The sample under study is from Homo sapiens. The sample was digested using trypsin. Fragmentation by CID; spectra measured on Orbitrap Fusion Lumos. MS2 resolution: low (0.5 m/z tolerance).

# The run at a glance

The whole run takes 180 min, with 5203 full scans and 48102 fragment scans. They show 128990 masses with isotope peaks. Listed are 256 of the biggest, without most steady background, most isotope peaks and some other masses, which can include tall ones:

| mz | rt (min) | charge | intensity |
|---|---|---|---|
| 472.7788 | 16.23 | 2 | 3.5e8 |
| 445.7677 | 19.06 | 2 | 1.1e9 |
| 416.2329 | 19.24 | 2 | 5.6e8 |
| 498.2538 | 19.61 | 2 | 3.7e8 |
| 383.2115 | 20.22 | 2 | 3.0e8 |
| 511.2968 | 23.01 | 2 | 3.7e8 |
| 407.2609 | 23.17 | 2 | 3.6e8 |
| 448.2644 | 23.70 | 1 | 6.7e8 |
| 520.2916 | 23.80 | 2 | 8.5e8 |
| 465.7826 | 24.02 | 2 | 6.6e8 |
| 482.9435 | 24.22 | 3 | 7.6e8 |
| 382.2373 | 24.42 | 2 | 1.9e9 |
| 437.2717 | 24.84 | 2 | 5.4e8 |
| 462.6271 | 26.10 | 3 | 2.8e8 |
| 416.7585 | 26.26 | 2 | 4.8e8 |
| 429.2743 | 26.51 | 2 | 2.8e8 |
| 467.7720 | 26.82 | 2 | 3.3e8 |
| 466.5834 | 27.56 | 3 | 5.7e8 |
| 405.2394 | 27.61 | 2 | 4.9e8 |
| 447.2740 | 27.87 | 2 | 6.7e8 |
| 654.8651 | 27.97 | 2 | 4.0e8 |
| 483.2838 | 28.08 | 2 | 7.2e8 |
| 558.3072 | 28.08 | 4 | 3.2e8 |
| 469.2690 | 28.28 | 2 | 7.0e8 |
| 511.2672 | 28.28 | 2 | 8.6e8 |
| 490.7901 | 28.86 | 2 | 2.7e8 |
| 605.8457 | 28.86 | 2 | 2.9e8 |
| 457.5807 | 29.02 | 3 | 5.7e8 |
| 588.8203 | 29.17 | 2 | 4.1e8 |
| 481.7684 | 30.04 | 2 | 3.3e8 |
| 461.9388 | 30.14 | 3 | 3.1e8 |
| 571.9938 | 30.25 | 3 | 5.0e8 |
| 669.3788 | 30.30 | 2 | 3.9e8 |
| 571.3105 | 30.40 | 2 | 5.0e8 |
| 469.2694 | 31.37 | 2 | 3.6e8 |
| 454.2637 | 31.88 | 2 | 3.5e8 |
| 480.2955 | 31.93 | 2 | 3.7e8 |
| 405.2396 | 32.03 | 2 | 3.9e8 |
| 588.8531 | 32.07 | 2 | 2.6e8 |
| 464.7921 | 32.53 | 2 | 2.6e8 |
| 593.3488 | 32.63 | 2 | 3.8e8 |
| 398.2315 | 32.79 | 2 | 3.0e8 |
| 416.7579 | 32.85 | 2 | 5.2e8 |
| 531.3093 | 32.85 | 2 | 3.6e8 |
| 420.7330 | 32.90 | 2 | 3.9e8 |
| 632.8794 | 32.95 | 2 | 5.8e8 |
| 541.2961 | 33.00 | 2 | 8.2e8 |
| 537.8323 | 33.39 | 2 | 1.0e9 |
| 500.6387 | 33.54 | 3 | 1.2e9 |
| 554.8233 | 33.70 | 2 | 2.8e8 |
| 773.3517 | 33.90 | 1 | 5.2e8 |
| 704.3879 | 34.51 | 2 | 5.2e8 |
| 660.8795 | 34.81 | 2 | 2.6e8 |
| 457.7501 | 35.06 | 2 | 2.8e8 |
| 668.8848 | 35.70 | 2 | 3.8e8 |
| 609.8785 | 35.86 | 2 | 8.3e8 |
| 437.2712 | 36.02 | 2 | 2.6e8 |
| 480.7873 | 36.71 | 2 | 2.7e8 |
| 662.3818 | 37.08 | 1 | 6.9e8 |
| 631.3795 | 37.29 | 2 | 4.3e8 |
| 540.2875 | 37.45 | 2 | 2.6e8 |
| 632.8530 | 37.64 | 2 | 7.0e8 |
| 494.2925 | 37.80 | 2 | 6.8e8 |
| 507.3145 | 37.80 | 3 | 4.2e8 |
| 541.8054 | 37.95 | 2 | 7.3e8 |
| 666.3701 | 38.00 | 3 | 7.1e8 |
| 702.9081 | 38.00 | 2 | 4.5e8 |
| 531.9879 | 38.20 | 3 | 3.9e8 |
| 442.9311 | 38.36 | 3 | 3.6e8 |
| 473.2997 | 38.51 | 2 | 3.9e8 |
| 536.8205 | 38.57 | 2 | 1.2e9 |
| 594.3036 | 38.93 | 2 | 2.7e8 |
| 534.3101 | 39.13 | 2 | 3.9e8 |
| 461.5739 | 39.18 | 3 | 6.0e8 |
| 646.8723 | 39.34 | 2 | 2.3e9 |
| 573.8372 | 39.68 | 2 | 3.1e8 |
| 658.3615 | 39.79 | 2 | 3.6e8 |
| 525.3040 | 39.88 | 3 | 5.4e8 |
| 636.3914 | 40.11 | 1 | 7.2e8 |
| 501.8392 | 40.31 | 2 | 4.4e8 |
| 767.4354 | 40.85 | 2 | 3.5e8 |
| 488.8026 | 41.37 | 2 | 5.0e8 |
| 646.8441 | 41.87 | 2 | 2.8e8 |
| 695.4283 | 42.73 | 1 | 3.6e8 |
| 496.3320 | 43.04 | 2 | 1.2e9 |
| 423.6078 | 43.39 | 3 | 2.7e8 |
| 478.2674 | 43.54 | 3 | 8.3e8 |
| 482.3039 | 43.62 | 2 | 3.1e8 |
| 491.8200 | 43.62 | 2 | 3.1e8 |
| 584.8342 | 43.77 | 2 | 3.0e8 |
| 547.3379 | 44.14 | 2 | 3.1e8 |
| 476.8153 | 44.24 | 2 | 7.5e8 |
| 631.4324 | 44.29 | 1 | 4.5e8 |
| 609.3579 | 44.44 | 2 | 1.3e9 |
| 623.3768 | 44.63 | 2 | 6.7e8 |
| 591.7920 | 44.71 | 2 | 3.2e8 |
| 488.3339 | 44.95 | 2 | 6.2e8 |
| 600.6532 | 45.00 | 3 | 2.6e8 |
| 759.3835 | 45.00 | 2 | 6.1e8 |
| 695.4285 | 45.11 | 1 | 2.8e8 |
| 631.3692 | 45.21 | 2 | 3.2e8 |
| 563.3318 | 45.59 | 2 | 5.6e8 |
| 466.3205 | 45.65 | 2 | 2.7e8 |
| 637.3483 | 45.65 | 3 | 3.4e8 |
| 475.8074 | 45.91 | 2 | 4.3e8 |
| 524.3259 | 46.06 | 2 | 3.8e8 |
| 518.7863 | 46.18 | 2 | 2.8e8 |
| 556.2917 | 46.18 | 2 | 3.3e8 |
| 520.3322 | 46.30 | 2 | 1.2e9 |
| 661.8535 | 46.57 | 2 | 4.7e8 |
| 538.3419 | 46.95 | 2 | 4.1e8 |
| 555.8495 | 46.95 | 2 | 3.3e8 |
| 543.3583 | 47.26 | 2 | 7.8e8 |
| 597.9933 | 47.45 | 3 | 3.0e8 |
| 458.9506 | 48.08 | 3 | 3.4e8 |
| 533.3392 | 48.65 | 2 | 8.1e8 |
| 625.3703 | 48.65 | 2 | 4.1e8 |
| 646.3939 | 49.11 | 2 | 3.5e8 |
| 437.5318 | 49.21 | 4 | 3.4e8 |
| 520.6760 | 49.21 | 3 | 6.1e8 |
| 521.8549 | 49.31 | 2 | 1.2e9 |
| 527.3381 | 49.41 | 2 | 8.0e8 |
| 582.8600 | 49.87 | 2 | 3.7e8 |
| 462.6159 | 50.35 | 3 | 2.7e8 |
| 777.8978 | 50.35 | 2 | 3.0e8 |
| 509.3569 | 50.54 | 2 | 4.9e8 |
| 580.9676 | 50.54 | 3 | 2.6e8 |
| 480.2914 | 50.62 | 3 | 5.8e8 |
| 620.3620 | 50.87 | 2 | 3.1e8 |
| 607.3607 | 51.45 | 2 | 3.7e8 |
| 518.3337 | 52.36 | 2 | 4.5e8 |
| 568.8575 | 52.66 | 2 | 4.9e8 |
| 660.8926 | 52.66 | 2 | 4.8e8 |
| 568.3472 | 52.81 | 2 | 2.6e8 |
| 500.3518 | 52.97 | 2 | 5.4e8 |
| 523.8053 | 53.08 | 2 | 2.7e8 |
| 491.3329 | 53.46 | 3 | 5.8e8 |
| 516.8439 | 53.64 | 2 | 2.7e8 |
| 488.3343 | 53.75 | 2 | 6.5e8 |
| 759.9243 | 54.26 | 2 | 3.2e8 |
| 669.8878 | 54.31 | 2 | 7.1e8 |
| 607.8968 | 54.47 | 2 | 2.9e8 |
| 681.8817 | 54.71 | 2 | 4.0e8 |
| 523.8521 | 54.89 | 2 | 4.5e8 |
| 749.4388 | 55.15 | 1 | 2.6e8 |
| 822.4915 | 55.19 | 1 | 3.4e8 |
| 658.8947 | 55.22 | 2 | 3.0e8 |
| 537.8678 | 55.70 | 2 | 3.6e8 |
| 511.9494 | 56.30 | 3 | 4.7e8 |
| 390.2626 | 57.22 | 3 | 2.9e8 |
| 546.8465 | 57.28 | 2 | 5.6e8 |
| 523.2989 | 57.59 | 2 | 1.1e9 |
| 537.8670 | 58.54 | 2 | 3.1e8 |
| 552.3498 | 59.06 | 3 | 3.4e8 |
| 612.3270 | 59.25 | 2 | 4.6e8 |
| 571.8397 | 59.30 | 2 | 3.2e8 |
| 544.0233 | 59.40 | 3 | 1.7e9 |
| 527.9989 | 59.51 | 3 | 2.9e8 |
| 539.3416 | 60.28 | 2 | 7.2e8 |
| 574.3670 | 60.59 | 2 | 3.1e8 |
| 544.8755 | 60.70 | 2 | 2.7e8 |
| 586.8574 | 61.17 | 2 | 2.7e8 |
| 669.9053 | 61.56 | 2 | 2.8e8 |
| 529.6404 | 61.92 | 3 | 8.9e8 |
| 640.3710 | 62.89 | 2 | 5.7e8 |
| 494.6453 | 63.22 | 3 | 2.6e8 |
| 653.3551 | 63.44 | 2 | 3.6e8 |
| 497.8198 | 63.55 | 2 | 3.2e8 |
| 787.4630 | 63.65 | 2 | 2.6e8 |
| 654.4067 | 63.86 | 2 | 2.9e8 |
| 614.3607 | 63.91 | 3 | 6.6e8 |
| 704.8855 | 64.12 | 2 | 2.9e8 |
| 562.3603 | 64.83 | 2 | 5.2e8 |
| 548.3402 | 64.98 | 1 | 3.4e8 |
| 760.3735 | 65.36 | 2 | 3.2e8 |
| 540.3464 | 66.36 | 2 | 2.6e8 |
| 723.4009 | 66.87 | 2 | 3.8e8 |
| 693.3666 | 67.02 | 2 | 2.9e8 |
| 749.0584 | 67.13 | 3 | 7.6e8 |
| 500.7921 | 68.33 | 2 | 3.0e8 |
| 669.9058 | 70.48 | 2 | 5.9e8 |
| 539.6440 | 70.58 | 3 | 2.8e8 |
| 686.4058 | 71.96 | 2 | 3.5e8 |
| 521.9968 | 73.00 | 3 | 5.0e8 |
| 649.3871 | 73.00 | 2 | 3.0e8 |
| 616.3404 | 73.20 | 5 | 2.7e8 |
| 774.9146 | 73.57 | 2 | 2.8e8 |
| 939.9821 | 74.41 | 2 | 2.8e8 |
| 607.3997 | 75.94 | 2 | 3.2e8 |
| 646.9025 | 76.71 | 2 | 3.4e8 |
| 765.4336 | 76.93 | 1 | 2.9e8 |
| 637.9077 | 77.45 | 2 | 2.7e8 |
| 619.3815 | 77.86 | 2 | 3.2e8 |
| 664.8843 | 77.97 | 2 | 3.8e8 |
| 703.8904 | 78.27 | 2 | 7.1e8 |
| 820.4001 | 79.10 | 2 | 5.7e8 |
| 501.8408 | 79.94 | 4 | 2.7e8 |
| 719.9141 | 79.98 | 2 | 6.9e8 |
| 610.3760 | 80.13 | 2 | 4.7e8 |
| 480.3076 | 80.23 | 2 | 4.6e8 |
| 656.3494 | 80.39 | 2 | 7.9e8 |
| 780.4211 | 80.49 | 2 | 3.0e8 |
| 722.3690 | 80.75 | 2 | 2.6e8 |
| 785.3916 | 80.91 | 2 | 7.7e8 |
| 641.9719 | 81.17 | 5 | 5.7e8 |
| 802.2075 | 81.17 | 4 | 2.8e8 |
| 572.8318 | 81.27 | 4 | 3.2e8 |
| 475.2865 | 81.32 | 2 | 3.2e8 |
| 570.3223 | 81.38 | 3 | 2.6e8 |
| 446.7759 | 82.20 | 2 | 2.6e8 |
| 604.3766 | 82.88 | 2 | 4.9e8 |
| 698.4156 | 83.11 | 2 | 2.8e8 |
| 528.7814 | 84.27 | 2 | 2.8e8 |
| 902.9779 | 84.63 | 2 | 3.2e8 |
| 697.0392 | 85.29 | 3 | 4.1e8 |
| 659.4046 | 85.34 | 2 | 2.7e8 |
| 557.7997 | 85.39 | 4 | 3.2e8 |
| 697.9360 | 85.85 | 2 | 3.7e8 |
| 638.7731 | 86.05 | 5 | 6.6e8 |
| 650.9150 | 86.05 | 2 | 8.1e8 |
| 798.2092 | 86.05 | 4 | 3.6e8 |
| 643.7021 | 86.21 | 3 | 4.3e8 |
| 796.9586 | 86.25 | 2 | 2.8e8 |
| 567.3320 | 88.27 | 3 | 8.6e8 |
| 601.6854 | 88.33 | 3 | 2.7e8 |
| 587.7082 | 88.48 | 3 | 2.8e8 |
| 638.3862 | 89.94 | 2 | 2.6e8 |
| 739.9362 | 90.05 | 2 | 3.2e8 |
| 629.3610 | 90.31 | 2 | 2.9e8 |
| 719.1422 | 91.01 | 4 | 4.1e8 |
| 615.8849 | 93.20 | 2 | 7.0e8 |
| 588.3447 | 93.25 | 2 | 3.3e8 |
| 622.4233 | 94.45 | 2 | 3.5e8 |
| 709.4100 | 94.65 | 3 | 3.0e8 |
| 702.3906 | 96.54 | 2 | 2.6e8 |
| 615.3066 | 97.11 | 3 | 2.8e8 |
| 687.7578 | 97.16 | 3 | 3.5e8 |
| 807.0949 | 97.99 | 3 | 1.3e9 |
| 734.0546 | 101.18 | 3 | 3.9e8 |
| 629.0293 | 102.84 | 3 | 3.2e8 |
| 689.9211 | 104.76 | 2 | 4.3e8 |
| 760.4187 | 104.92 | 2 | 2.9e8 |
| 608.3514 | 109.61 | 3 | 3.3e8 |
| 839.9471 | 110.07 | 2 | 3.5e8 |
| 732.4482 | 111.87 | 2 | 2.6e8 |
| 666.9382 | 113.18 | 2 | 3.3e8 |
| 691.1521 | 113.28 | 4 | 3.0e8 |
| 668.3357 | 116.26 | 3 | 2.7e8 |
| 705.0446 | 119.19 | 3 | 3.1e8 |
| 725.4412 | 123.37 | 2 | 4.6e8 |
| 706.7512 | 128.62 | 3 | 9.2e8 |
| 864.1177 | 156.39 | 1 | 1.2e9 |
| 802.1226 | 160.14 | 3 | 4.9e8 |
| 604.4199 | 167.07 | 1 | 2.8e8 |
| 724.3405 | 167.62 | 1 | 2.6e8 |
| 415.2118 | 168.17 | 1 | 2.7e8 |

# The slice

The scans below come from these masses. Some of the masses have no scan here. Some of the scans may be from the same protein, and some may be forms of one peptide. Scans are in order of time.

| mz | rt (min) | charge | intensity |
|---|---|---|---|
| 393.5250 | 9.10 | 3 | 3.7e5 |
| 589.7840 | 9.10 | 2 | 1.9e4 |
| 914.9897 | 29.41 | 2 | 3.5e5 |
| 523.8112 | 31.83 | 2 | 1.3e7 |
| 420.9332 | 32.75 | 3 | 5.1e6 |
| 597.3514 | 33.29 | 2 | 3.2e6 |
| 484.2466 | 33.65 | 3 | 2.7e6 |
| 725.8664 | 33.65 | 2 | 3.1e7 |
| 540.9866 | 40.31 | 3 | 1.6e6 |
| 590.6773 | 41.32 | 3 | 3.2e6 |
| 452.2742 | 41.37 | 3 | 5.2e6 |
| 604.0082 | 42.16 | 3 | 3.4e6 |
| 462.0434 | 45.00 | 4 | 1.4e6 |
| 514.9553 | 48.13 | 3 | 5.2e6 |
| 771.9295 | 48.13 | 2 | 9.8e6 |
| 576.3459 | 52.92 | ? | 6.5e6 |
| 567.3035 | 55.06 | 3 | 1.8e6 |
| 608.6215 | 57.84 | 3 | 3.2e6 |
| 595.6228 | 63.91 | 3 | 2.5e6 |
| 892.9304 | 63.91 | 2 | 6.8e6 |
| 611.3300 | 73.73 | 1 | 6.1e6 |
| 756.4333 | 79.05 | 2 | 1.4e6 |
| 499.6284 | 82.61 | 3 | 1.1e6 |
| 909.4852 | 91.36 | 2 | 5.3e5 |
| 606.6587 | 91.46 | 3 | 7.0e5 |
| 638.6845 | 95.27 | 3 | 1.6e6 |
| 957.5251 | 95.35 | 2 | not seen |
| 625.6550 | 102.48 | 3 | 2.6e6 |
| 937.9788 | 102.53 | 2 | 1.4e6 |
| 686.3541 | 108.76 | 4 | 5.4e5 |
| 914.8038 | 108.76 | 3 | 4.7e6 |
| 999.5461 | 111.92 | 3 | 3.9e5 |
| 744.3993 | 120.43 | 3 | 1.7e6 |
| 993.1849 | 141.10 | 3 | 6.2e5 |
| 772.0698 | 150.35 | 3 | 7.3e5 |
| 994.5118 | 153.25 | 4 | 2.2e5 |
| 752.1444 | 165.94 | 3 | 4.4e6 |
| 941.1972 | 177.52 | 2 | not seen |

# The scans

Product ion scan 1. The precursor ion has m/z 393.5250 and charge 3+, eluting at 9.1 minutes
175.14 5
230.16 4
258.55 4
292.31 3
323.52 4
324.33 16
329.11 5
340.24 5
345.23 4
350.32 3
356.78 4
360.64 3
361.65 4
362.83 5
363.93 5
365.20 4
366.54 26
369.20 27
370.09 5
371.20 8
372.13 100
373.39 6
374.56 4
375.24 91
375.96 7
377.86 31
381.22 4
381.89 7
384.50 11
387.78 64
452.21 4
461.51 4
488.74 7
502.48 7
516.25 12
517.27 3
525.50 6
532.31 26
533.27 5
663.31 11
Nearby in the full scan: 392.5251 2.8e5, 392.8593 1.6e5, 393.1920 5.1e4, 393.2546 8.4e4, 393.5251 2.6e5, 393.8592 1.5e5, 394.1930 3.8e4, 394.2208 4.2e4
Peak assignments:
ion	m/z
precursor-H2O^3	387.78
y3	369.20
b3	532.31
y5^2	324.33
y4	516.25
b4	663.31
y3 13C	370.09
b3 13C	533.27
y1	175.14
y6^2	381.22
y4 13C	517.27
Assignment: [TMT6plex]-STNMM[Oxidation]GHR, 0.98
Source protein: Translocation protein SEC62 (SEC62, Q99442)

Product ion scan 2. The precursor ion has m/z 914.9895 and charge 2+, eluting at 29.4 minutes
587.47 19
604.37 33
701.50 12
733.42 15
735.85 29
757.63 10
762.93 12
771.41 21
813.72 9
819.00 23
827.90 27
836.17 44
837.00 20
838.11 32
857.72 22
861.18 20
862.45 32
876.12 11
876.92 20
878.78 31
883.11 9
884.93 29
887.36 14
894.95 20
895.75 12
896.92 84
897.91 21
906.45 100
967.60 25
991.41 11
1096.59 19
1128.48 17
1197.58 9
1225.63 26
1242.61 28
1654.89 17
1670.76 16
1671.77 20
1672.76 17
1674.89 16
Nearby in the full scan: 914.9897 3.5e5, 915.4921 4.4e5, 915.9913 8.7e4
Peak assignments:
ion	m/z
precursor-H2O^2	906.45
y5	604.37
y7	862.45
b8^2	735.85
y10	1242.61
b6	1225.63
b4	967.60
b9^2	771.41
b1	587.47
b5	1096.59
b10	1654.89
y9	1128.48
y6	733.42
b2	701.50
y8	991.41
Assignment: [TMT6plex]-K[TMT6plex]NHEEEMNALR, 0.99
Source protein: Keratin, type I cytoskeletal 14 (KRT14, P02533) (or a close relative)

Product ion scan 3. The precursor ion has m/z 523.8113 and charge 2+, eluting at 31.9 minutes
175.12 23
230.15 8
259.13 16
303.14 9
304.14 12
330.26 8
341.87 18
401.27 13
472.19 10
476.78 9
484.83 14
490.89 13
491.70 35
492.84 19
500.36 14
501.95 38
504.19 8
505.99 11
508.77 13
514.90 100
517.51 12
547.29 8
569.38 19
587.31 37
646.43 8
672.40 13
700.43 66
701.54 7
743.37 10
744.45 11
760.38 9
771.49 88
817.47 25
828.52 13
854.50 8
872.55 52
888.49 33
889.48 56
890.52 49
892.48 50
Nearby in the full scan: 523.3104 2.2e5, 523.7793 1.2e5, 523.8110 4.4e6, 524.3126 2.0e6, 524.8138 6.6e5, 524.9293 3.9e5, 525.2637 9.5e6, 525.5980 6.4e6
Peak assignments:
ion	m/z
precursor-H2O^2	514.90
b6	771.49
b5	700.43
b7	872.55
b4	587.31
y1	175.12
b4-H2O	569.38
a1 or y2-NH3	259.13
b3	500.36
b2	401.27
a3	472.19
y7	760.38
y6	646.43
y3-NH3	330.26
b7-H2O	854.50
y5	547.29
b5 13C	701.54
Assignment: [TMT6plex]-GNVSLATR, 0.99
Source protein: Serine/threonine-protein kinase SMG1 (SMG1, Q96Q15)

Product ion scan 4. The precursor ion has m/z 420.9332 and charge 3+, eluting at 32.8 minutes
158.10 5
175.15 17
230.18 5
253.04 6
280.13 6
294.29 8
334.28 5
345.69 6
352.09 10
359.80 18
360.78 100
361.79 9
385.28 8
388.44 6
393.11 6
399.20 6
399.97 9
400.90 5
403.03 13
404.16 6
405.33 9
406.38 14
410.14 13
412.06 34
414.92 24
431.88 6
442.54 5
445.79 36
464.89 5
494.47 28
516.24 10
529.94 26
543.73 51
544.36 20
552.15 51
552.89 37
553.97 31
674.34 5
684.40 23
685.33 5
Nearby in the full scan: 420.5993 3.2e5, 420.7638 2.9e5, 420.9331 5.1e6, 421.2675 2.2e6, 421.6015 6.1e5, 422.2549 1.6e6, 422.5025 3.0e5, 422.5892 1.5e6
Peak assignments:
ion	m/z
b6^2	543.73
b4^2	445.79
b5^2	494.47
precursor-H2O^3	414.92
b2^2	359.80
y1	175.15
b3^2	410.14
b1^2	294.29
y6	674.34
y1-NH3	158.10
Assignment: [TMT6plex]-K[TMT6plex]MTAPVR, 0.99
Source protein: Leucine-rich repeat-containing protein 42 (LRRC42, Q9Y546)

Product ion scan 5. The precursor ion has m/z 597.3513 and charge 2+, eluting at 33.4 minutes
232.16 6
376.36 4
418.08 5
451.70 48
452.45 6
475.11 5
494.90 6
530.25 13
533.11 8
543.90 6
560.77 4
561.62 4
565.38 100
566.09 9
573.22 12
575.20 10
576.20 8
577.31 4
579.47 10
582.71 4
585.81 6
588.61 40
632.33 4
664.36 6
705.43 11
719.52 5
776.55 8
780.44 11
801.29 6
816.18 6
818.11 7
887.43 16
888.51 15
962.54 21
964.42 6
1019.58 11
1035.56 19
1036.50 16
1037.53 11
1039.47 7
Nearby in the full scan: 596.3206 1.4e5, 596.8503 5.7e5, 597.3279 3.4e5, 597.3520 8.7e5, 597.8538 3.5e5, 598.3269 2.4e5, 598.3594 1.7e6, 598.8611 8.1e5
Peak assignments: no ion series assigned
Assignment: no reliable match

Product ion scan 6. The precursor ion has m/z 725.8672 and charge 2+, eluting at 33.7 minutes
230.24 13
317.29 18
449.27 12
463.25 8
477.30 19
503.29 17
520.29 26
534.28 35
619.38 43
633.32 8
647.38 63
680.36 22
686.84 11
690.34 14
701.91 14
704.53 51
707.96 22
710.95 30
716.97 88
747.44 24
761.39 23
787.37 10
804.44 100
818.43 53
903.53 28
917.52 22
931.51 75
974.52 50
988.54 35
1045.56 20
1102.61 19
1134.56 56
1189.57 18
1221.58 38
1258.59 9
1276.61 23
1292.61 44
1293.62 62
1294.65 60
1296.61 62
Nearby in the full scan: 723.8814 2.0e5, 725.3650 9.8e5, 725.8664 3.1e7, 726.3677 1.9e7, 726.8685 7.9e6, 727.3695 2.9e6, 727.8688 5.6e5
Peak assignments:
ion	m/z
y10	804.44
precursor-H2O^2	716.97
b8	931.51
b4	647.38
y13	1134.56
b7	818.43
b5	704.53
y12	974.52
a4	619.38
b9	988.54
b3	534.28
a8	903.53
y6	520.29
y9	747.44
b6	761.39
b13	1276.61
y11	917.52
b10	1045.56
b2	477.30
b11	1102.61
b1	317.29
b12	1189.57
y6-NH3	503.29
y8	690.34
a2	449.27
y10-NH3	787.37
b13-H2O	1258.59
y7	633.32
y5	463.25
Assignment: [TMT6plex]-SC[Carbamidomethyl]GIGGGIGGGSSR, 0.99
Source protein: Keratin, type I cytoskeletal 14 (KRT14, P02533) (or a close relative)

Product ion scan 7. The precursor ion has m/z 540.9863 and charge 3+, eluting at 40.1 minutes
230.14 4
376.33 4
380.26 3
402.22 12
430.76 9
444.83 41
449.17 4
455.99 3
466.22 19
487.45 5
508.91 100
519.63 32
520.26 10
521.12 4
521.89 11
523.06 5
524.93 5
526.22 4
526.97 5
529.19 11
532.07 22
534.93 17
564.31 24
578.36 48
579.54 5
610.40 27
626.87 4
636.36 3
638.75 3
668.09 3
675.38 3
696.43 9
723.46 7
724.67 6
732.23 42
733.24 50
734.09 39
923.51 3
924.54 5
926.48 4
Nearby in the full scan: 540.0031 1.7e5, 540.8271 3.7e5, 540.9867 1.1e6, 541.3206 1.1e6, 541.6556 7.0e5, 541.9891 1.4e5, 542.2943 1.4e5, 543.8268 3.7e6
Peak assignments:
ion	m/z
y7	733.24
b7^2	578.36
b4^2	444.83
y9^2	610.40
y4	466.22
precursor-H2O^3	534.93
b2	402.22
b6^2	521.89
b8^2	626.87
y4-NH3	449.17
b3^2	380.26
y10^2	668.09
y6	636.36
b9^2	675.38
Assignment: [TMT6plex]-GDK[TMT6plex]EPGLPPPR, 0.99
Source protein: Protein PRRC2A (PRRC2A, P48634)

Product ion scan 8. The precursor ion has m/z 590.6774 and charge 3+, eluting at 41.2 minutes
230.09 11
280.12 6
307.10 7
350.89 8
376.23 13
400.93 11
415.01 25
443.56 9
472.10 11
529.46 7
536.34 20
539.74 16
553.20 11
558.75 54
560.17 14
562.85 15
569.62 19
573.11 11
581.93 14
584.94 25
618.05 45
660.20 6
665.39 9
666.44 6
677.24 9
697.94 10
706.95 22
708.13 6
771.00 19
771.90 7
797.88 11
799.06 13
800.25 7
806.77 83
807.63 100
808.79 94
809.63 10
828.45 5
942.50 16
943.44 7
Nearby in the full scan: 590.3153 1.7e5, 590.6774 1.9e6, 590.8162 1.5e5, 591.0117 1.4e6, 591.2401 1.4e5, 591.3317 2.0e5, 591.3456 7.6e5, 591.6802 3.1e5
Peak assignments:
ion	m/z
b7^2	618.05
b3^2 or y4^2	415.01
precursor-H2O^3	584.94
y2	536.34
y6 or b5	942.50
y1	376.23
b5^2 or y6^2	472.10
b6^2	553.20
b8^2	697.94
b4^2 or y5^2	443.56
y3	665.39
b2^2	350.89
Assignment: [TMT6plex]-K[TMT6plex]LQGGYEC[Carbamidomethyl]K[TMT6plex], 0.99
Source protein: Zinc fingers and homeoboxes protein 2 (ZHX2, Q9Y6X8)

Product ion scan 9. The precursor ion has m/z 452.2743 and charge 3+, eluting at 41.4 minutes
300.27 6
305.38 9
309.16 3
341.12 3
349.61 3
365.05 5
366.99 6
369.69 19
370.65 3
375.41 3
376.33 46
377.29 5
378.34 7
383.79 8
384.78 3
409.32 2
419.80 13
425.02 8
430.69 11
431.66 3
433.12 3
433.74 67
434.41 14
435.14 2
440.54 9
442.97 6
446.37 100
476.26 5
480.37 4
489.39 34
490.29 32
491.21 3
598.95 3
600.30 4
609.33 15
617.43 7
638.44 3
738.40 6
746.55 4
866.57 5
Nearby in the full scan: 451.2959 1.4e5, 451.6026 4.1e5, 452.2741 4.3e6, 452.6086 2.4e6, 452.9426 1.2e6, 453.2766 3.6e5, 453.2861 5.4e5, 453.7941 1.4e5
Peak assignments:
ion	m/z
precursor-H2O^3	446.37
b5^2	433.74
y1	376.33
y2	489.39
b4^2	369.69
b3	609.33
b3^2	305.38
y3	617.43
b4	738.40
b5	866.57
y1 13C	377.29
b2	480.37
y4	746.55
Assignment: [TMT6plex]-HLEEQLK[TMT6plex], 0.99
Source protein: Structural maintenance of chromosomes protein 5 (SMC5, Q8IY18)

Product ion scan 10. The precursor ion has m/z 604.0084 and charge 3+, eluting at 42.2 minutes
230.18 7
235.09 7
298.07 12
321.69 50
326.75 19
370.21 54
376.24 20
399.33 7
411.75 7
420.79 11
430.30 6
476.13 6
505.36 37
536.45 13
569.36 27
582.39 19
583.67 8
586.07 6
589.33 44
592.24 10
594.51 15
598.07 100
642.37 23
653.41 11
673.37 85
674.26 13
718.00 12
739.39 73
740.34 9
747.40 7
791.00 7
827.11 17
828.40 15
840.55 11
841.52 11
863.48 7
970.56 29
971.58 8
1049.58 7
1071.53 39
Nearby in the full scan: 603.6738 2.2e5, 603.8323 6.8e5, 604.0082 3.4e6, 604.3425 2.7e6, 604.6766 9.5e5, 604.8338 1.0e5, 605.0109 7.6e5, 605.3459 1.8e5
Peak assignments:
ion	m/z
precursor-H2O^3	598.07
b5	673.37
y4	739.39
y4^2	370.21
y3^2	321.69
b9	1071.53
y2	505.36
b8	970.56
y8^2	569.36
y3	642.37
y1	376.24
b9^2	536.45
b5 13C	674.26
b12^2	718.00
b7	841.52
y5^2	420.79
b11^2	653.41
y5	840.55
y4 13C	740.34
b8 13C	971.58
y12^2	747.40
b2	430.30
Assignment: [TMT6plex]-SITAAPAETPHEK[TMT6plex], 0.99
Source protein: Serine/threonine-protein kinase SMG1 (SMG1, Q96Q15)

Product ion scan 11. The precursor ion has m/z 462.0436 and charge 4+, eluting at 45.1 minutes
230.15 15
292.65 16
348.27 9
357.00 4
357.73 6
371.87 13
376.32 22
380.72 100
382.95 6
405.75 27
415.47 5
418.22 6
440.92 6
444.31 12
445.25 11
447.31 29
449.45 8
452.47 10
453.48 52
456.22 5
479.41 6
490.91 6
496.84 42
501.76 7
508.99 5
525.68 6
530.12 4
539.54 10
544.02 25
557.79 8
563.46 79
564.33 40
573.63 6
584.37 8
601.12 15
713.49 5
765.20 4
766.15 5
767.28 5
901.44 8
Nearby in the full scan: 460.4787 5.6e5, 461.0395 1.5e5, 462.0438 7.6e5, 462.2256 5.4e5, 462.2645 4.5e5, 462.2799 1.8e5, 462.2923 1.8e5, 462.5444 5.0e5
Peak assignments:
ion	m/z
y4^2	380.72
b6^2	544.02
y1	376.32
b7^2	601.12
y9^3	501.76
y8^2	573.63
b5^2	479.41
y7^2	508.99
b3^2	415.47
Assignment: [TMT6plex]-IK[TMT6plex]EGAENLRK[TMT6plex], 0.95
Source protein: Serine/threonine-protein kinase N2 (PKN2, Q16513)

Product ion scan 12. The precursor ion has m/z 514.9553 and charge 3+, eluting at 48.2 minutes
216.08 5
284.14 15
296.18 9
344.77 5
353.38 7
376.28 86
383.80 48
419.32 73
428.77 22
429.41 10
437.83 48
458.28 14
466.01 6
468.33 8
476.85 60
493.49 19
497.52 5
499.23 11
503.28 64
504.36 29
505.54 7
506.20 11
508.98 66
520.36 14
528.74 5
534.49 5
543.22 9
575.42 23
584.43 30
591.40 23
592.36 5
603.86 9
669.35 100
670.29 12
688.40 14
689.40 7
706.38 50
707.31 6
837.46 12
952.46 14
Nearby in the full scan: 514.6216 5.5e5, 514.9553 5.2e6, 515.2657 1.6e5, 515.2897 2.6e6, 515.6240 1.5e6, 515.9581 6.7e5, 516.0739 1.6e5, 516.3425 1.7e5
Peak assignments:
ion	m/z
b4	669.35
y1	376.28
b6^2	419.32
precursor-H2O^3	508.98
b7^2	476.85
y4	706.38
b5^2	383.80
y6^2	437.83
b9^2	584.43
y2	504.36
b9-H2O^2	575.42
y3	591.40
y6-H2O^2	428.77
b2	458.28
y4-H2O	688.40
b8^2	520.36
b7	952.46
b4 13C	670.29
b6	837.46
y3^2	296.18
y8^2	543.22
y2 13C	505.54
y4 13C	707.31
y8-H2O^2	534.49
y3 13C	592.36
Assignment: [TMT6plex]-IDPNPADSQK[TMT6plex], 0.99
Source protein: TIP41-like protein (TIPRL, O75663)

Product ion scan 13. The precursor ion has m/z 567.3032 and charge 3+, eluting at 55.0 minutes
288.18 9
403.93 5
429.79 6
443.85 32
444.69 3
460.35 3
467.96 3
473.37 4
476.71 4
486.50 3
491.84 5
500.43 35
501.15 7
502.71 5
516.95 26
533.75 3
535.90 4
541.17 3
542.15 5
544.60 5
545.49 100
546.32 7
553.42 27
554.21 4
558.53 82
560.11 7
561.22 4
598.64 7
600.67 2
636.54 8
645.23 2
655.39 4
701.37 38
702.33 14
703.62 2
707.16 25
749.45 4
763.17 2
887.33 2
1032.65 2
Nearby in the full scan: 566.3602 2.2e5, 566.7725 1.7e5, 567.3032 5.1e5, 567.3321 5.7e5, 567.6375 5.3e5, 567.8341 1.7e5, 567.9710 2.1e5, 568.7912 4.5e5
Peak assignments:
ion	m/z
y6	701.37
b6^2	500.43
b5^2	443.85
y4	516.95
b10^2	707.16
y6 13C	702.33
y2	288.18
b4	749.45
Assignment: [TMT6plex]-YIENHIPSNDLR, 0.98
Source protein: Structural maintenance of chromosomes protein 5 (SMC5, Q8IY18)

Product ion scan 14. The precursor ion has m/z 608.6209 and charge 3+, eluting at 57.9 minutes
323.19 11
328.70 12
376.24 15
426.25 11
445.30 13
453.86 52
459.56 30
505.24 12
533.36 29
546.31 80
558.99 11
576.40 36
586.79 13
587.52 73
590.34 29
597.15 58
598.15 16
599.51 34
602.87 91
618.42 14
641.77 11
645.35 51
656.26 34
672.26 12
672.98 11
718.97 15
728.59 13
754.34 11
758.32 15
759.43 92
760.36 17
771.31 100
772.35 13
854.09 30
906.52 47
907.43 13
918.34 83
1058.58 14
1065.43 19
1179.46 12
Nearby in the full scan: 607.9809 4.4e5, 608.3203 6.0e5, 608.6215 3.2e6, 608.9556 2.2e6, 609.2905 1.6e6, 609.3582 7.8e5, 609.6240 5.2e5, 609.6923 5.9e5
Peak assignments:
ion	m/z
y6	771.31
b5	759.43
precursor-H2O^3	602.87
y7	918.34
b3	546.31
b6^2	453.86
b4	645.35
b6	906.52
y5	656.26
y7^2	459.56
y9^2	590.34
y8^2	533.36
y8	1065.43
b5 13C	760.36
y6 13C	772.35
b6 13C	907.43
y9	1179.46
y5^2	328.70
y3	426.25
y12^2	754.34
b4^2	323.19
Assignment: [TMT6plex]-STQVNFFDDDNHR, 0.99
Source protein: Serine/threonine-protein kinase SMG1 (SMG1, Q96Q15)

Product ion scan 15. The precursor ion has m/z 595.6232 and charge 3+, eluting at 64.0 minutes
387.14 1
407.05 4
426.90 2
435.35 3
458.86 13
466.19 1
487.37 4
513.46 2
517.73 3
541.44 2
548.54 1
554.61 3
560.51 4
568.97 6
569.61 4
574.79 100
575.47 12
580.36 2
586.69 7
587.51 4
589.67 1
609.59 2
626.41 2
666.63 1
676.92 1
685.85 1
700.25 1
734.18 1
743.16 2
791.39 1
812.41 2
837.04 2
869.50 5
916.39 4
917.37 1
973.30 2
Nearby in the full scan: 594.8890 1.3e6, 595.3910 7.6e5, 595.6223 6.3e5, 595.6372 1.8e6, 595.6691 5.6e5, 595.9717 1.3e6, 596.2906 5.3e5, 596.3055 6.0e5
Peak assignments:
ion	m/z
y8^2	458.86
b7	869.50
y9^2	487.37
y8	916.39
b7^2	435.35
y8 13C	917.37
Assignment: [TMT6plex]-GPAGNWGPPGDYPDR, 0.90
Source protein: Protein PRRC2A (PRRC2A, P48634)

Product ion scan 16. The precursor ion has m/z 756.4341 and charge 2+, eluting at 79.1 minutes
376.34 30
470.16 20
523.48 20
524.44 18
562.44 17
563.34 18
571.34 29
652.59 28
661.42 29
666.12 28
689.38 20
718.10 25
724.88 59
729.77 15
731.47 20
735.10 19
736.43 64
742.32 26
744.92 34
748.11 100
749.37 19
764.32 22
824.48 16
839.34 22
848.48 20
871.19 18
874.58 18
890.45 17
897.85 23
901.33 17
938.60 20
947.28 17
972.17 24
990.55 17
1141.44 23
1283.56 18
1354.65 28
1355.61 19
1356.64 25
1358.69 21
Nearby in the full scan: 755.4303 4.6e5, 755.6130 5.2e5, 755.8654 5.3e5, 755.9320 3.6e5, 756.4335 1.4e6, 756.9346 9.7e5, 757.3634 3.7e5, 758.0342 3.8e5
Peak assignments:
ion	m/z
y1	376.34
y3	661.42
b5	764.32
y4-NH3	731.47
y2	562.44
Assignment: [TMT6plex]-NSYAVSVWK[TMT6plex], 0.98
Source protein: Serine/threonine-protein kinase SMG1 (SMG1, Q96Q15)

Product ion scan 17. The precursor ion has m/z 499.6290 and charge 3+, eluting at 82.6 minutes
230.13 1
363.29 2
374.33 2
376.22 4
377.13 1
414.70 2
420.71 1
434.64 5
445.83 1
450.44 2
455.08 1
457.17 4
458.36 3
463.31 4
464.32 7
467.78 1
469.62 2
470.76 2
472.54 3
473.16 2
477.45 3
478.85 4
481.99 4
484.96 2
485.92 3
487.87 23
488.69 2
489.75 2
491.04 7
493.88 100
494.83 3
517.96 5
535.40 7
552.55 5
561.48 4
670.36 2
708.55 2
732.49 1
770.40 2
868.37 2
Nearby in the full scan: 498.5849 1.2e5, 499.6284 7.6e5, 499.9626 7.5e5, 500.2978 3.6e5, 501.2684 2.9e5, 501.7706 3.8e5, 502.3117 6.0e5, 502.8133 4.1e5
Peak assignments:
ion	m/z
precursor-H2O^3	493.88
b8^2	517.96
y1	376.22
y2	463.31
Assignment: [TMT6plex]-FIEIGSGTSK[TMT6plex], 0.95
Source protein: RISC-loading complex subunit TARBP2 (TARBP2, Q15633)

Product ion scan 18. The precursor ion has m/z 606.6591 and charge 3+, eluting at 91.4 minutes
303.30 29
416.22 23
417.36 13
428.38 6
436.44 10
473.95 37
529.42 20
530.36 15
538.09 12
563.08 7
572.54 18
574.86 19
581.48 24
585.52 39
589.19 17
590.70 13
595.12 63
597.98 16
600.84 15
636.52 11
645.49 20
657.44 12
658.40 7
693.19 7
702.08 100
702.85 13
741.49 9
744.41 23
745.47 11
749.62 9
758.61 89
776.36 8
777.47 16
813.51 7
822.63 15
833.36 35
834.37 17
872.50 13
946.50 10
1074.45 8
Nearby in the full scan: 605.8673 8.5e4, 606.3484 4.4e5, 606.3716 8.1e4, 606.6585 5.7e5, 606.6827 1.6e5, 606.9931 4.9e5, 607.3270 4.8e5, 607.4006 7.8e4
Peak assignments:
ion	m/z
b10^2	702.08
b11^2	758.61
b6^2	473.95
b5	833.36
y2	303.30
b8^2	581.48
y6	744.41
y3	416.22
b9^2	645.49
y4	529.42
b3	589.19
b5 13C	834.37
precursor-H2O^3	600.84
b12^2	822.63
y7	872.50
b7^2	538.09
y5	657.44
b9-H2O^2	636.52
b6	946.50
b11-H2O^2	749.62
b7	1074.45
b12-H2O^2	813.51
Assignment: [TMT6plex]-VMEEDLQSQLLQR, 0.99
Source protein: 8-oxo-dGDP phosphatase NUDT18 (NUDT18, Q6ZVK8)

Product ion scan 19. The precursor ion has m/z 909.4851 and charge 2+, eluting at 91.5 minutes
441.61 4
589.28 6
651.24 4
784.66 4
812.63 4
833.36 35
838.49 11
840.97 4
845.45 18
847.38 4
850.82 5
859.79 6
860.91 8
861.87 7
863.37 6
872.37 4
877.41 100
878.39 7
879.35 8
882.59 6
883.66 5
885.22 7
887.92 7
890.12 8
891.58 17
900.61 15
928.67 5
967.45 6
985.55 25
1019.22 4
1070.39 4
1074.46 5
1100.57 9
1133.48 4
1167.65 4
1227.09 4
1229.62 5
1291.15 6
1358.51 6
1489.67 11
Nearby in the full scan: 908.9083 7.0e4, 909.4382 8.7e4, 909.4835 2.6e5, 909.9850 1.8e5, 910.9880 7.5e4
The same neutral mass as scan 18, at another charge and at about the same time. Shared peaks include that scan's b3, b5, b7 and y7.
Peak assignments:
ion	m/z
b5	833.36
y8	985.55
precursor-H2O^2	900.61
y12	1489.67
y9	1100.57
y11	1358.51
b3	589.28
y8-H2O	967.45
b7	1074.46
y10	1229.62
a8	1133.48
y7	872.37
Assignment: [TMT6plex]-VMEEDLQSQLLQR, 0.99
Source protein: 8-oxo-dGDP phosphatase NUDT18 (NUDT18, Q6ZVK8)

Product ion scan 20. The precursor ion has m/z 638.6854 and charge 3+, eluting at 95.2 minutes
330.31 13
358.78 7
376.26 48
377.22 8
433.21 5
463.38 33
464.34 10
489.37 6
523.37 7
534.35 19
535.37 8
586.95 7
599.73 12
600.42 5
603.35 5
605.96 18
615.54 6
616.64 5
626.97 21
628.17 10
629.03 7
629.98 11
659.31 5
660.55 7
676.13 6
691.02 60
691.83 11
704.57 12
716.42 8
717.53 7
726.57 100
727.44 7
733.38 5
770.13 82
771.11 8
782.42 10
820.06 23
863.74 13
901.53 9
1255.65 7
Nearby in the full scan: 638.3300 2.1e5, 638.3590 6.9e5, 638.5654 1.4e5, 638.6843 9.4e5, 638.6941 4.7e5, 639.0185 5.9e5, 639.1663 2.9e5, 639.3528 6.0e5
Peak assignments:
ion	m/z
b12^2	726.57
b13^2	770.13
b11^2	691.02
y1	376.26
y2	463.38
y3	534.35
b9^2	605.96
y5	704.57
y2 13C	464.34
y1 13C	377.22
b8-H2O^2	523.37
y4-H2O	615.54
Assignment: [TMT6plex]-AQTVTDSMFAVASK[TMT6plex], 0.90
Source protein: Mitotic checkpoint serine/threonine-protein kinase BUB1 (BUB1, O43683)

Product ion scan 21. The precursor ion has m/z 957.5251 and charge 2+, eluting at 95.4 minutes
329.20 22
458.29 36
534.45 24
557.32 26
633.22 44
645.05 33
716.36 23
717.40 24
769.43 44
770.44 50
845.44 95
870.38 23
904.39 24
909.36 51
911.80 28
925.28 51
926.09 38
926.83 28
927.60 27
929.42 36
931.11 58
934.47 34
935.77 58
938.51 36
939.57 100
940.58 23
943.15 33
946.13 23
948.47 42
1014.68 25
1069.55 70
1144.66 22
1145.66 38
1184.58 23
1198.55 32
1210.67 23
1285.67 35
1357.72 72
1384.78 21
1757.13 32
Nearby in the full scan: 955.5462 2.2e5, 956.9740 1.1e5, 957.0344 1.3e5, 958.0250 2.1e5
Peak assignments:
ion	m/z
b6	845.44
y8	1069.55
y4	633.22
precursor-H2O^2	948.47
y10	1285.67
a7	904.39
y3	534.45
y9	1184.58
b9	1210.67
y11	1384.78
Assignment: [TMT6plex]-AQTVTDSMFAVASK[TMT6plex], 0.98
Source protein: Mitotic checkpoint serine/threonine-protein kinase BUB1 (BUB1, O43683)

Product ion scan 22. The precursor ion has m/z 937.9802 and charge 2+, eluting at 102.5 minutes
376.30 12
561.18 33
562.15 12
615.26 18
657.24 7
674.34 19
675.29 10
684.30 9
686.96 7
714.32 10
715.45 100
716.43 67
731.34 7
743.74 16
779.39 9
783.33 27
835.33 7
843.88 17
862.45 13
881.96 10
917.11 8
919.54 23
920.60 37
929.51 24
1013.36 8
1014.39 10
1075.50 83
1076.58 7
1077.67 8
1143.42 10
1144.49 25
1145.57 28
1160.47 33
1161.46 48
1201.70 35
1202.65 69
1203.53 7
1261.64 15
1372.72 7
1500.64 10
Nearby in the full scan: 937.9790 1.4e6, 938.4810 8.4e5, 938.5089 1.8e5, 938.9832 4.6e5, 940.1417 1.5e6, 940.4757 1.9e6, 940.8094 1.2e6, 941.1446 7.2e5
Peak assignments:
ion	m/z
y4	715.45
y9	1201.70
b5	561.18
b11	1160.47
y6	919.54
b6	674.34
y12^2	743.74
y5	862.45
b5 13C	562.15
y1	376.30
b6 13C	675.29
b11-NH3	1143.42
b7-NH3	714.32
y13^2	779.39
b10	1013.36
b7	731.34
b6-NH3	657.24
Assignment: [Acetyl]-M[Oxidation]EANGLGPQGFPELK[TMT6plex], 0.99
Source protein: Uroporphyrinogen decarboxylase (UROD, P06132)

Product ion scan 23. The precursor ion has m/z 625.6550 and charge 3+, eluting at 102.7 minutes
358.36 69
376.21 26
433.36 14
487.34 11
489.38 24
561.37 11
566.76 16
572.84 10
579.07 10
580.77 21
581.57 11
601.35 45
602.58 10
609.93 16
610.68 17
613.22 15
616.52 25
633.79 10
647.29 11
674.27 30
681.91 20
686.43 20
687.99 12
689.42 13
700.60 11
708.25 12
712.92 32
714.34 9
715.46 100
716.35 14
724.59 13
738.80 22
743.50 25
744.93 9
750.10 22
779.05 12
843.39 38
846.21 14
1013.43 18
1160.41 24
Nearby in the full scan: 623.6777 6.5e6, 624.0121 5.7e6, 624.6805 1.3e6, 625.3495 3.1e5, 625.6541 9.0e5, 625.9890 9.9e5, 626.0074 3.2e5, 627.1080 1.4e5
The same neutral mass as scan 22, in a different charge state and at about the same time. Recurring here: scan 22's b6, b10, b11, y1, y4, y12^2 and y13^2.
Peak assignments:
ion	m/z
y4	715.46
y4^2 or y1-H2O	358.36
y9^2	601.35
y14^2	843.39
b6	674.27
y1	376.21
y12^2	743.50
b11	1160.41
y2	489.38
b11^2	580.77
y11^2	686.43
b10	1013.43
y4 13C	716.35
y13^2	779.05
y8^2	572.84
Assignment: [Acetyl]-M[Oxidation]EANGLGPQGFPELK[TMT6plex], 0.99
Source protein: Uroporphyrinogen decarboxylase (UROD, P06132)

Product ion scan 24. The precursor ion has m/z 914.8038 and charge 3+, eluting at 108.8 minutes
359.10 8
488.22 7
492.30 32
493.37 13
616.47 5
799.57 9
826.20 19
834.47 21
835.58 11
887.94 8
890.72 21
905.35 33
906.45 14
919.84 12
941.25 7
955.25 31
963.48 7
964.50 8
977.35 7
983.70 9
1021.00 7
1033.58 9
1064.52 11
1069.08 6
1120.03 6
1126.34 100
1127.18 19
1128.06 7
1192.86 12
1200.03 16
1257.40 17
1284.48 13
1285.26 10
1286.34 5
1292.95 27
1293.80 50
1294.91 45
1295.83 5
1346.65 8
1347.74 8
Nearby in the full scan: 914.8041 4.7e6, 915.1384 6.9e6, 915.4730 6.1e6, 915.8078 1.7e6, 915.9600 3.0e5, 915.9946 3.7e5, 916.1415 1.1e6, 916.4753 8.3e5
Peak assignments:
ion	m/z
b17^2	1126.34
b10	1293.80
b10 13C	1294.91
b6	905.35
y4	492.30
b13^2	955.25
b12^2	890.72
y8	834.47
b11^2	826.20
b18^2	1200.03
b6 13C	906.45
y4 13C	493.37
b20^2	1284.48
y15^2	919.84
y20^2	1192.86
y8 13C	835.58
y18^2	1064.52
b8	1033.58
b14^2	983.70
b1	359.10
y9	963.48
b2	488.22
y16^2	977.35
y17^2	1021.00
b3	616.47
Assignment: [TMT6plex]-EEQSSDAGLFK[TMT6plex]EEGGLDFLGR, 0.99
Source protein: RNA-binding protein 6 (RBM6, P78332)

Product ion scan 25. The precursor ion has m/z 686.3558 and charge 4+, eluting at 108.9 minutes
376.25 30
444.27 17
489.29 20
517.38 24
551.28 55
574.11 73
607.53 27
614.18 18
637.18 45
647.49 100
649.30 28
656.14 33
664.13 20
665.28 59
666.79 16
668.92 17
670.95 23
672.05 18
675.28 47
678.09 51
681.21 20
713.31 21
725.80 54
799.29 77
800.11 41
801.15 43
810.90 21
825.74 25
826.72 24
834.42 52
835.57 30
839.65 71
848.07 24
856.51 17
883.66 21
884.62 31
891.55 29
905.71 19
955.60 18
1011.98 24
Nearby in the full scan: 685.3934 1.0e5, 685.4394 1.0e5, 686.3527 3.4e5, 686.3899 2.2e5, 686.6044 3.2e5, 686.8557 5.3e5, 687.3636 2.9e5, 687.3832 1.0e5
Peak assignments:
ion	m/z
b10^2	647.49
y12^2	799.29
y11^2	725.80
y8	834.42
y8 13C	835.57
y5 or y15-H2O^3	607.53
b11^2	825.74
Assignment: [TMT6plex]-EEQSSDAGLFK[TMT6plex]EEGGLDFLGR, 0.90
Source protein: RNA-binding protein 6 (RBM6, P78332)

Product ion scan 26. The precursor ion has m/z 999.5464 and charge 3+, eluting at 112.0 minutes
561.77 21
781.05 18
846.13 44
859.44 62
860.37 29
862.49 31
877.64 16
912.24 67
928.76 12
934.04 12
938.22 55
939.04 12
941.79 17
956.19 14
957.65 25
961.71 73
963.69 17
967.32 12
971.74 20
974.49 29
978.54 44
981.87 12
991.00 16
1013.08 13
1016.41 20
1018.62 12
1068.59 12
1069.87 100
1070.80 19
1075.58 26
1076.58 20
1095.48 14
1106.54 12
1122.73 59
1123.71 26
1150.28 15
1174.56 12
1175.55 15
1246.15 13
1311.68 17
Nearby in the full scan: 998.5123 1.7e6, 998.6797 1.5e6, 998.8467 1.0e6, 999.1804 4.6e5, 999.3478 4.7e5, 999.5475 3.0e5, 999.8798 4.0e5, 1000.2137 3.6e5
Peak assignments:
ion	m/z
b15^2	1069.87
b13^2	961.71
b12^2	912.24
y5	859.44
b6	1122.73
y14^2	938.22
b11^2 or b4	862.49
y6	974.49
y5 13C	860.37
y7	1075.58
b6 13C	1123.71
b6^2	561.77
y7 13C	1076.58
b10^2	781.05
b19^2	1311.68
y8	1174.56
Assignment: [TMT6plex]-K[TMT6plex]AGFFLPPDEYVVTDPEQEK[TMT6plex], 0.90
Source protein: Mediator of DNA damage checkpoint protein 1 (MDC1, Q14676)

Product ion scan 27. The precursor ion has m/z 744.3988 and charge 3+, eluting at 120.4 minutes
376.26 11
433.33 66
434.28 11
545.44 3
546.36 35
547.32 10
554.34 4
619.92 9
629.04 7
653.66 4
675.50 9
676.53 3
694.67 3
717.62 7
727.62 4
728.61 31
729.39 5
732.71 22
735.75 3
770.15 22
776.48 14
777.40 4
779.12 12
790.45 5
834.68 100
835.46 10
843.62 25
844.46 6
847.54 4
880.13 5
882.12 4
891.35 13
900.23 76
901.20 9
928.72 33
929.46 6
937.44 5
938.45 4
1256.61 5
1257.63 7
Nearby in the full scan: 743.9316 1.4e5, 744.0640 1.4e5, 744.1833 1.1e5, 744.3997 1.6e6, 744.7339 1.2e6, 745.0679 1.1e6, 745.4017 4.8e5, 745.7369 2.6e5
Peak assignments:
ion	m/z
b14^2	900.23
y2	433.33
y3	546.36
b15^2	928.72
b11^2	728.61
b13^2	843.62
b12-H2O^2 or y12-H2O^2	770.15
y5	776.48
b14-H2O^2 or b14-NH3^2	891.35
y12^2 or b12^2	779.12
y1	376.26
y2 13C	434.28
y3 13C	547.32
b9-H2O^2	619.92
y4 or b4	675.50
b9^2	629.04
b6	937.44
b5	790.45
b9	1256.61
y5 13C	777.40
y6	847.54
b6 13C	938.45
Assignment: [TMT6plex]-GQFLDFSTMQATELGK[TMT6plex], 0.99
Source protein: Protein PRRC2A (PRRC2A, P48634)

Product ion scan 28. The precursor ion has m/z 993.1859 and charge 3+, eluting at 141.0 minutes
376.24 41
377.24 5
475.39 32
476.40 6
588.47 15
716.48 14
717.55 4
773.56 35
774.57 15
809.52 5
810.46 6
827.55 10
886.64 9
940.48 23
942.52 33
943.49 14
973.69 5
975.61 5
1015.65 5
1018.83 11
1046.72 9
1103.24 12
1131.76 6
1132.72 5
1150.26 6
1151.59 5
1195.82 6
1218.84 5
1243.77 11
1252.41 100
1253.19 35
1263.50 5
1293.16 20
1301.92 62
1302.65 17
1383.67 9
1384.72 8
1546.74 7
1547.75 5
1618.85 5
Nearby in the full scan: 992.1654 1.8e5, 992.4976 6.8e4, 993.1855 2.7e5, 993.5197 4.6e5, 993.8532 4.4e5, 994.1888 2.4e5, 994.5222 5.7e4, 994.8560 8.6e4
Peak assignments:
ion	m/z
b23^2	1252.41
b24^2	1301.92
y1	376.24
y5	773.56
b9	942.52
y2	475.39
y5 13C	774.57
y3	588.47
b9 13C	943.49
y4	716.48
b20^2	1103.24
y16^2	1018.83
b8	827.55
y6	886.64
b13	1383.67
b19^2	1046.72
b13 13C	1384.72
b14	1546.74
b22^2	1195.82
y2 13C	476.40
b8-NH3	810.46
b21^2	1131.76
y1 13C	377.24
y7	1015.65
b14 13C	1547.75
y4 13C	717.55
Assignment: TVTLQGNLDPC[Carbamidomethyl]ALYASEEEIGQLVK[TMT6plex], 0.99
Source protein: Uroporphyrinogen decarboxylase (UROD, P06132)

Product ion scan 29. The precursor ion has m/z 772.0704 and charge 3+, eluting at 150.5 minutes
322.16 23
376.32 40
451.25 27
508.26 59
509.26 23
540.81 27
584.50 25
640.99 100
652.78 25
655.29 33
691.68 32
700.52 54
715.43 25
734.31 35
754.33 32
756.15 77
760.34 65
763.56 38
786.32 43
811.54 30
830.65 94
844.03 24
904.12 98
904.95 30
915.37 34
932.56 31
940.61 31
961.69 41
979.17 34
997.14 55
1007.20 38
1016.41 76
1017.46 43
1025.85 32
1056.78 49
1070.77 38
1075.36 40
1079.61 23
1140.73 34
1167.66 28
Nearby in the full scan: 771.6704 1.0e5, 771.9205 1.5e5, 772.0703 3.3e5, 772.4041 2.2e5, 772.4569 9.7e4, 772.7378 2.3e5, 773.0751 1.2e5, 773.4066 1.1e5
Peak assignments:
ion	m/z
b11-H2O^2	640.99
b15^2	904.12
b14^2	830.65
y8	1016.41
y4	508.26
b17^2	997.14
b12^2	700.52
y6	786.32
y8 13C	1017.46
b18^2	1070.77
y7	915.37
y5	655.29
b16^2	932.56
b7	940.61
b6	811.54
b10-H2O	1167.66
y3	451.25
b9-H2O^2	540.81
b10-H2O^2 or b3	584.50
y2	322.16
y4 13C	509.26
Assignment: [TMT6plex]-LLQGGIETGSITEMFGEFR, 0.99
Source protein: DNA repair protein RAD51 homolog 1 (RAD51, Q06609)

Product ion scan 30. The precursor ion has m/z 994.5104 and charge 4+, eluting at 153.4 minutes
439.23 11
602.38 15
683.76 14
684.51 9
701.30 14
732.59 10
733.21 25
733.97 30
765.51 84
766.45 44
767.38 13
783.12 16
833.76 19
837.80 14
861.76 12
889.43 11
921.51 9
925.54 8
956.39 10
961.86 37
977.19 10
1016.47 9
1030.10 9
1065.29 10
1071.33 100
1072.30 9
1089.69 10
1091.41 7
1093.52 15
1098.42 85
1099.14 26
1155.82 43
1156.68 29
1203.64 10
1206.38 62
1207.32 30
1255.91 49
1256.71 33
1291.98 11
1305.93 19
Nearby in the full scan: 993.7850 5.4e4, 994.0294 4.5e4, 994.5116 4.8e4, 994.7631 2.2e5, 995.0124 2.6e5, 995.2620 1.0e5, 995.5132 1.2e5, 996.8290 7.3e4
Peak assignments:
ion	m/z
y26^3	1071.33
y17^2	1098.42
b5	765.51
y19^2	1206.38
y20^2	1255.91
b5 13C	766.45
y18^2	1155.82
b12^2	783.12
b9^2	602.38
y10	1093.52
y8	889.43
y17^3	732.59
b9	1203.64
Assignment: [TMT6plex]-AGFFLPPDEYVVTDPEQEK[TMT6plex]NFGFSLQDALSR, 0.90
Source protein: Mediator of DNA damage checkpoint protein 1 (MDC1, Q14676)

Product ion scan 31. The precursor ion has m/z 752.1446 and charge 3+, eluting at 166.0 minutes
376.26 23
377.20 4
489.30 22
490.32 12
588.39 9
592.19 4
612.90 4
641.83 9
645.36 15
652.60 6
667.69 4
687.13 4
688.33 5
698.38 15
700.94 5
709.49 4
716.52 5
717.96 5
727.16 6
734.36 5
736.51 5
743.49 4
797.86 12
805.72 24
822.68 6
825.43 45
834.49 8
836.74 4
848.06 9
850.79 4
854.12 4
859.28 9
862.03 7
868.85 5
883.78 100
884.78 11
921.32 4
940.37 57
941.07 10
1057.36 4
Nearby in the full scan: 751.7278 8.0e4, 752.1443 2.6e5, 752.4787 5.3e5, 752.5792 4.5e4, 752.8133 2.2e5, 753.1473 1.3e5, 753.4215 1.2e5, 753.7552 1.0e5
Peak assignments:
ion	m/z
b15^2	883.78
b16^2	940.37
b14-H2O^2	825.43
b13^2	805.72
y1	376.26
y2	489.30
y4	645.36
b11^2	698.38
b10^2	641.83
y3	588.39
b14^2	834.49
y1 13C	377.20
b5	709.49
Assignment: [TMT6plex]-VGLPLLSPEFLLTGVLK[TMT6plex], 0.90
Source protein: Mediator of DNA damage checkpoint protein 1 (MDC1, Q14676)

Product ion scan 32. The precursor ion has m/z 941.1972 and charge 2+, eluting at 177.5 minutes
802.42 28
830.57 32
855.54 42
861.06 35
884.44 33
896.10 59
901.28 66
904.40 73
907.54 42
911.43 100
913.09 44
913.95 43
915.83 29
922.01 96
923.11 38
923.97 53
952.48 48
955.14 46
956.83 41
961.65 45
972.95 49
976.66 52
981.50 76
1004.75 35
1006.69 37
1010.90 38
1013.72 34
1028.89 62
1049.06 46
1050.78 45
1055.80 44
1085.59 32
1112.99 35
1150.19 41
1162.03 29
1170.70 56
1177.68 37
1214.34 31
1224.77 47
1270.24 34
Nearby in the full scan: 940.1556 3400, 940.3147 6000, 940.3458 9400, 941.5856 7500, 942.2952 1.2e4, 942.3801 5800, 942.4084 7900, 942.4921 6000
Peak assignments: no ion series assigned
Assignment: not identified

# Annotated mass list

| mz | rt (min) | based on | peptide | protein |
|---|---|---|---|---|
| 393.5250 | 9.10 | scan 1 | [TMT6plex]-STNMM[Oxidation]GHR | SEC62 |
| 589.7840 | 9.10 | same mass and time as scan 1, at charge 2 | [TMT6plex]-STNMM[Oxidation]GHR | SEC62 |
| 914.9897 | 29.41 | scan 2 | [TMT6plex]-K[TMT6plex]NHEEEMNALR | KRT14 (or a close relative) |
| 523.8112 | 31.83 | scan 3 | [TMT6plex]-GNVSLATR | SMG1 |
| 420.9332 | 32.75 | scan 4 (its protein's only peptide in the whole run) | [TMT6plex]-K[TMT6plex]MTAPVR | LRRC42 (rests on one peptide) |
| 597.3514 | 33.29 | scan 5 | not assigned | - |
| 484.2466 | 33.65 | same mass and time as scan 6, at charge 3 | [TMT6plex]-SC[Carbamidomethyl]GIGGGIGGGSSR | KRT14 (or a close relative) |
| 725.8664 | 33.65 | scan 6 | [TMT6plex]-SC[Carbamidomethyl]GIGGGIGGGSSR | KRT14 (or a close relative) |
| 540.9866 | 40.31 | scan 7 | [TMT6plex]-GDK[TMT6plex]EPGLPPPR | PRRC2A |
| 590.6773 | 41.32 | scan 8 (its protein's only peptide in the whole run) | [TMT6plex]-K[TMT6plex]LQGGYEC[Carbamidomethyl]K[TMT6plex] | ZHX2 (rests on one peptide) |
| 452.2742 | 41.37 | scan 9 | [TMT6plex]-HLEEQLK[TMT6plex] | SMC5 |
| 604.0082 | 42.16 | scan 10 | [TMT6plex]-SITAAPAETPHEK[TMT6plex] | SMG1 |
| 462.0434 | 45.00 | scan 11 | [TMT6plex]-IK[TMT6plex]EGAENLRK[TMT6plex] | PKN2 |
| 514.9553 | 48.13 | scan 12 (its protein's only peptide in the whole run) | [TMT6plex]-IDPNPADSQK[TMT6plex] | TIPRL (rests on one peptide) |
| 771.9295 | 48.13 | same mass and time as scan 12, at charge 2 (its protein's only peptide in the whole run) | [TMT6plex]-IDPNPADSQK[TMT6plex] | TIPRL (rests on one peptide) |
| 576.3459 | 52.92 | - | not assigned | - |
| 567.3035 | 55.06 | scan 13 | [TMT6plex]-YIENHIPSNDLR | SMC5 |
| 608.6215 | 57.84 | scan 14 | [TMT6plex]-STQVNFFDDDNHR | SMG1 |
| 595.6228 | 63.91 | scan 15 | [TMT6plex]-GPAGNWGPPGDYPDR | PRRC2A |
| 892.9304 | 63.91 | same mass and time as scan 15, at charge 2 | [TMT6plex]-GPAGNWGPPGDYPDR | PRRC2A |
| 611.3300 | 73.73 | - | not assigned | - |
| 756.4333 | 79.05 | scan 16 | [TMT6plex]-NSYAVSVWK[TMT6plex] | SMG1 |
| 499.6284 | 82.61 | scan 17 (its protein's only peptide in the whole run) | [TMT6plex]-FIEIGSGTSK[TMT6plex] | TARBP2 (rests on one peptide) |
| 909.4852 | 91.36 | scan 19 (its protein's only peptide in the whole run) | [TMT6plex]-VMEEDLQSQLLQR | NUDT18 (rests on one peptide) |
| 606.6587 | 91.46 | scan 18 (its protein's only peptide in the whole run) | [TMT6plex]-VMEEDLQSQLLQR | NUDT18 (rests on one peptide) |
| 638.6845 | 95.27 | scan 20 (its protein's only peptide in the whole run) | [TMT6plex]-AQTVTDSMFAVASK[TMT6plex] | BUB1 (rests on one peptide) |
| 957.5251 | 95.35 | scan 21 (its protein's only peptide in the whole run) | [TMT6plex]-AQTVTDSMFAVASK[TMT6plex] | BUB1 (rests on one peptide) |
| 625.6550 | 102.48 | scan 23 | [Acetyl]-M[Oxidation]EANGLGPQGFPELK[TMT6plex] | UROD |
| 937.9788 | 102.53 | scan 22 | [Acetyl]-M[Oxidation]EANGLGPQGFPELK[TMT6plex] | UROD |
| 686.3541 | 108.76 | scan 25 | [TMT6plex]-EEQSSDAGLFK[TMT6plex]EEGGLDFLGR | RBM6 |
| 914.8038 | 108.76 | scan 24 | [TMT6plex]-EEQSSDAGLFK[TMT6plex]EEGGLDFLGR | RBM6 |
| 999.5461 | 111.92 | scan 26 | [TMT6plex]-K[TMT6plex]AGFFLPPDEYVVTDPEQEK[TMT6plex] | MDC1 |
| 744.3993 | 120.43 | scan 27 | [TMT6plex]-GQFLDFSTMQATELGK[TMT6plex] | PRRC2A |
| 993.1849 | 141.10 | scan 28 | TVTLQGNLDPC[Carbamidomethyl]ALYASEEEIGQLVK[TMT6plex] | UROD |
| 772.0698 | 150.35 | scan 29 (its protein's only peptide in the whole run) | [TMT6plex]-LLQGGIETGSITEMFGEFR | RAD51 (rests on one peptide) |
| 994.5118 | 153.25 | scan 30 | [TMT6plex]-AGFFLPPDEYVVTDPEQEK[TMT6plex]NFGFSLQDALSR | MDC1 |
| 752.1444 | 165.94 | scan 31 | [TMT6plex]-VGLPLLSPEFLLTGVLK[TMT6plex] | MDC1 |
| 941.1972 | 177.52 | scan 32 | not assigned | - |

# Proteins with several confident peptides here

- Scans 2 and 6: 2 peptides of Keratin, type I cytoskeletal 14 (KRT14, P02533). These scans cover residues 17-30 and 251-261 of its 472 residues. Each could also come from a close relative.
- Scans 3, 10, 14 and 16: 4 peptides of Serine/threonine-protein kinase SMG1 (SMG1, Q96Q15). These scans cover residues 1436-1443, 2026-2038, 3002-3014 and 3606-3614 of its 3661 residues.
- Scans 7, 15 and 27: 3 peptides of Protein PRRC2A (PRRC2A, P48634). These scans cover residues 418-432, 1899-1914 and 2147-2157 of its 2157 residues.
- Scans 9 and 13: 2 peptides of Structural maintenance of chromosomes protein 5 (SMC5, Q8IY18). These scans cover residues 499-510 and 654-660 of its 1101 residues.
- Scans 22, 23 and 28: 2 peptides of Uroporphyrinogen decarboxylase (UROD, P06132). These scans cover residues 1-15 and 298-322 of its 367 residues.
- Scans 26, 30 and 31: 3 peptides of Mediator of DNA damage checkpoint protein 1 (MDC1, Q14676). These scans cover residues 1958-1989 and 2055-2071 of its 2089 residues.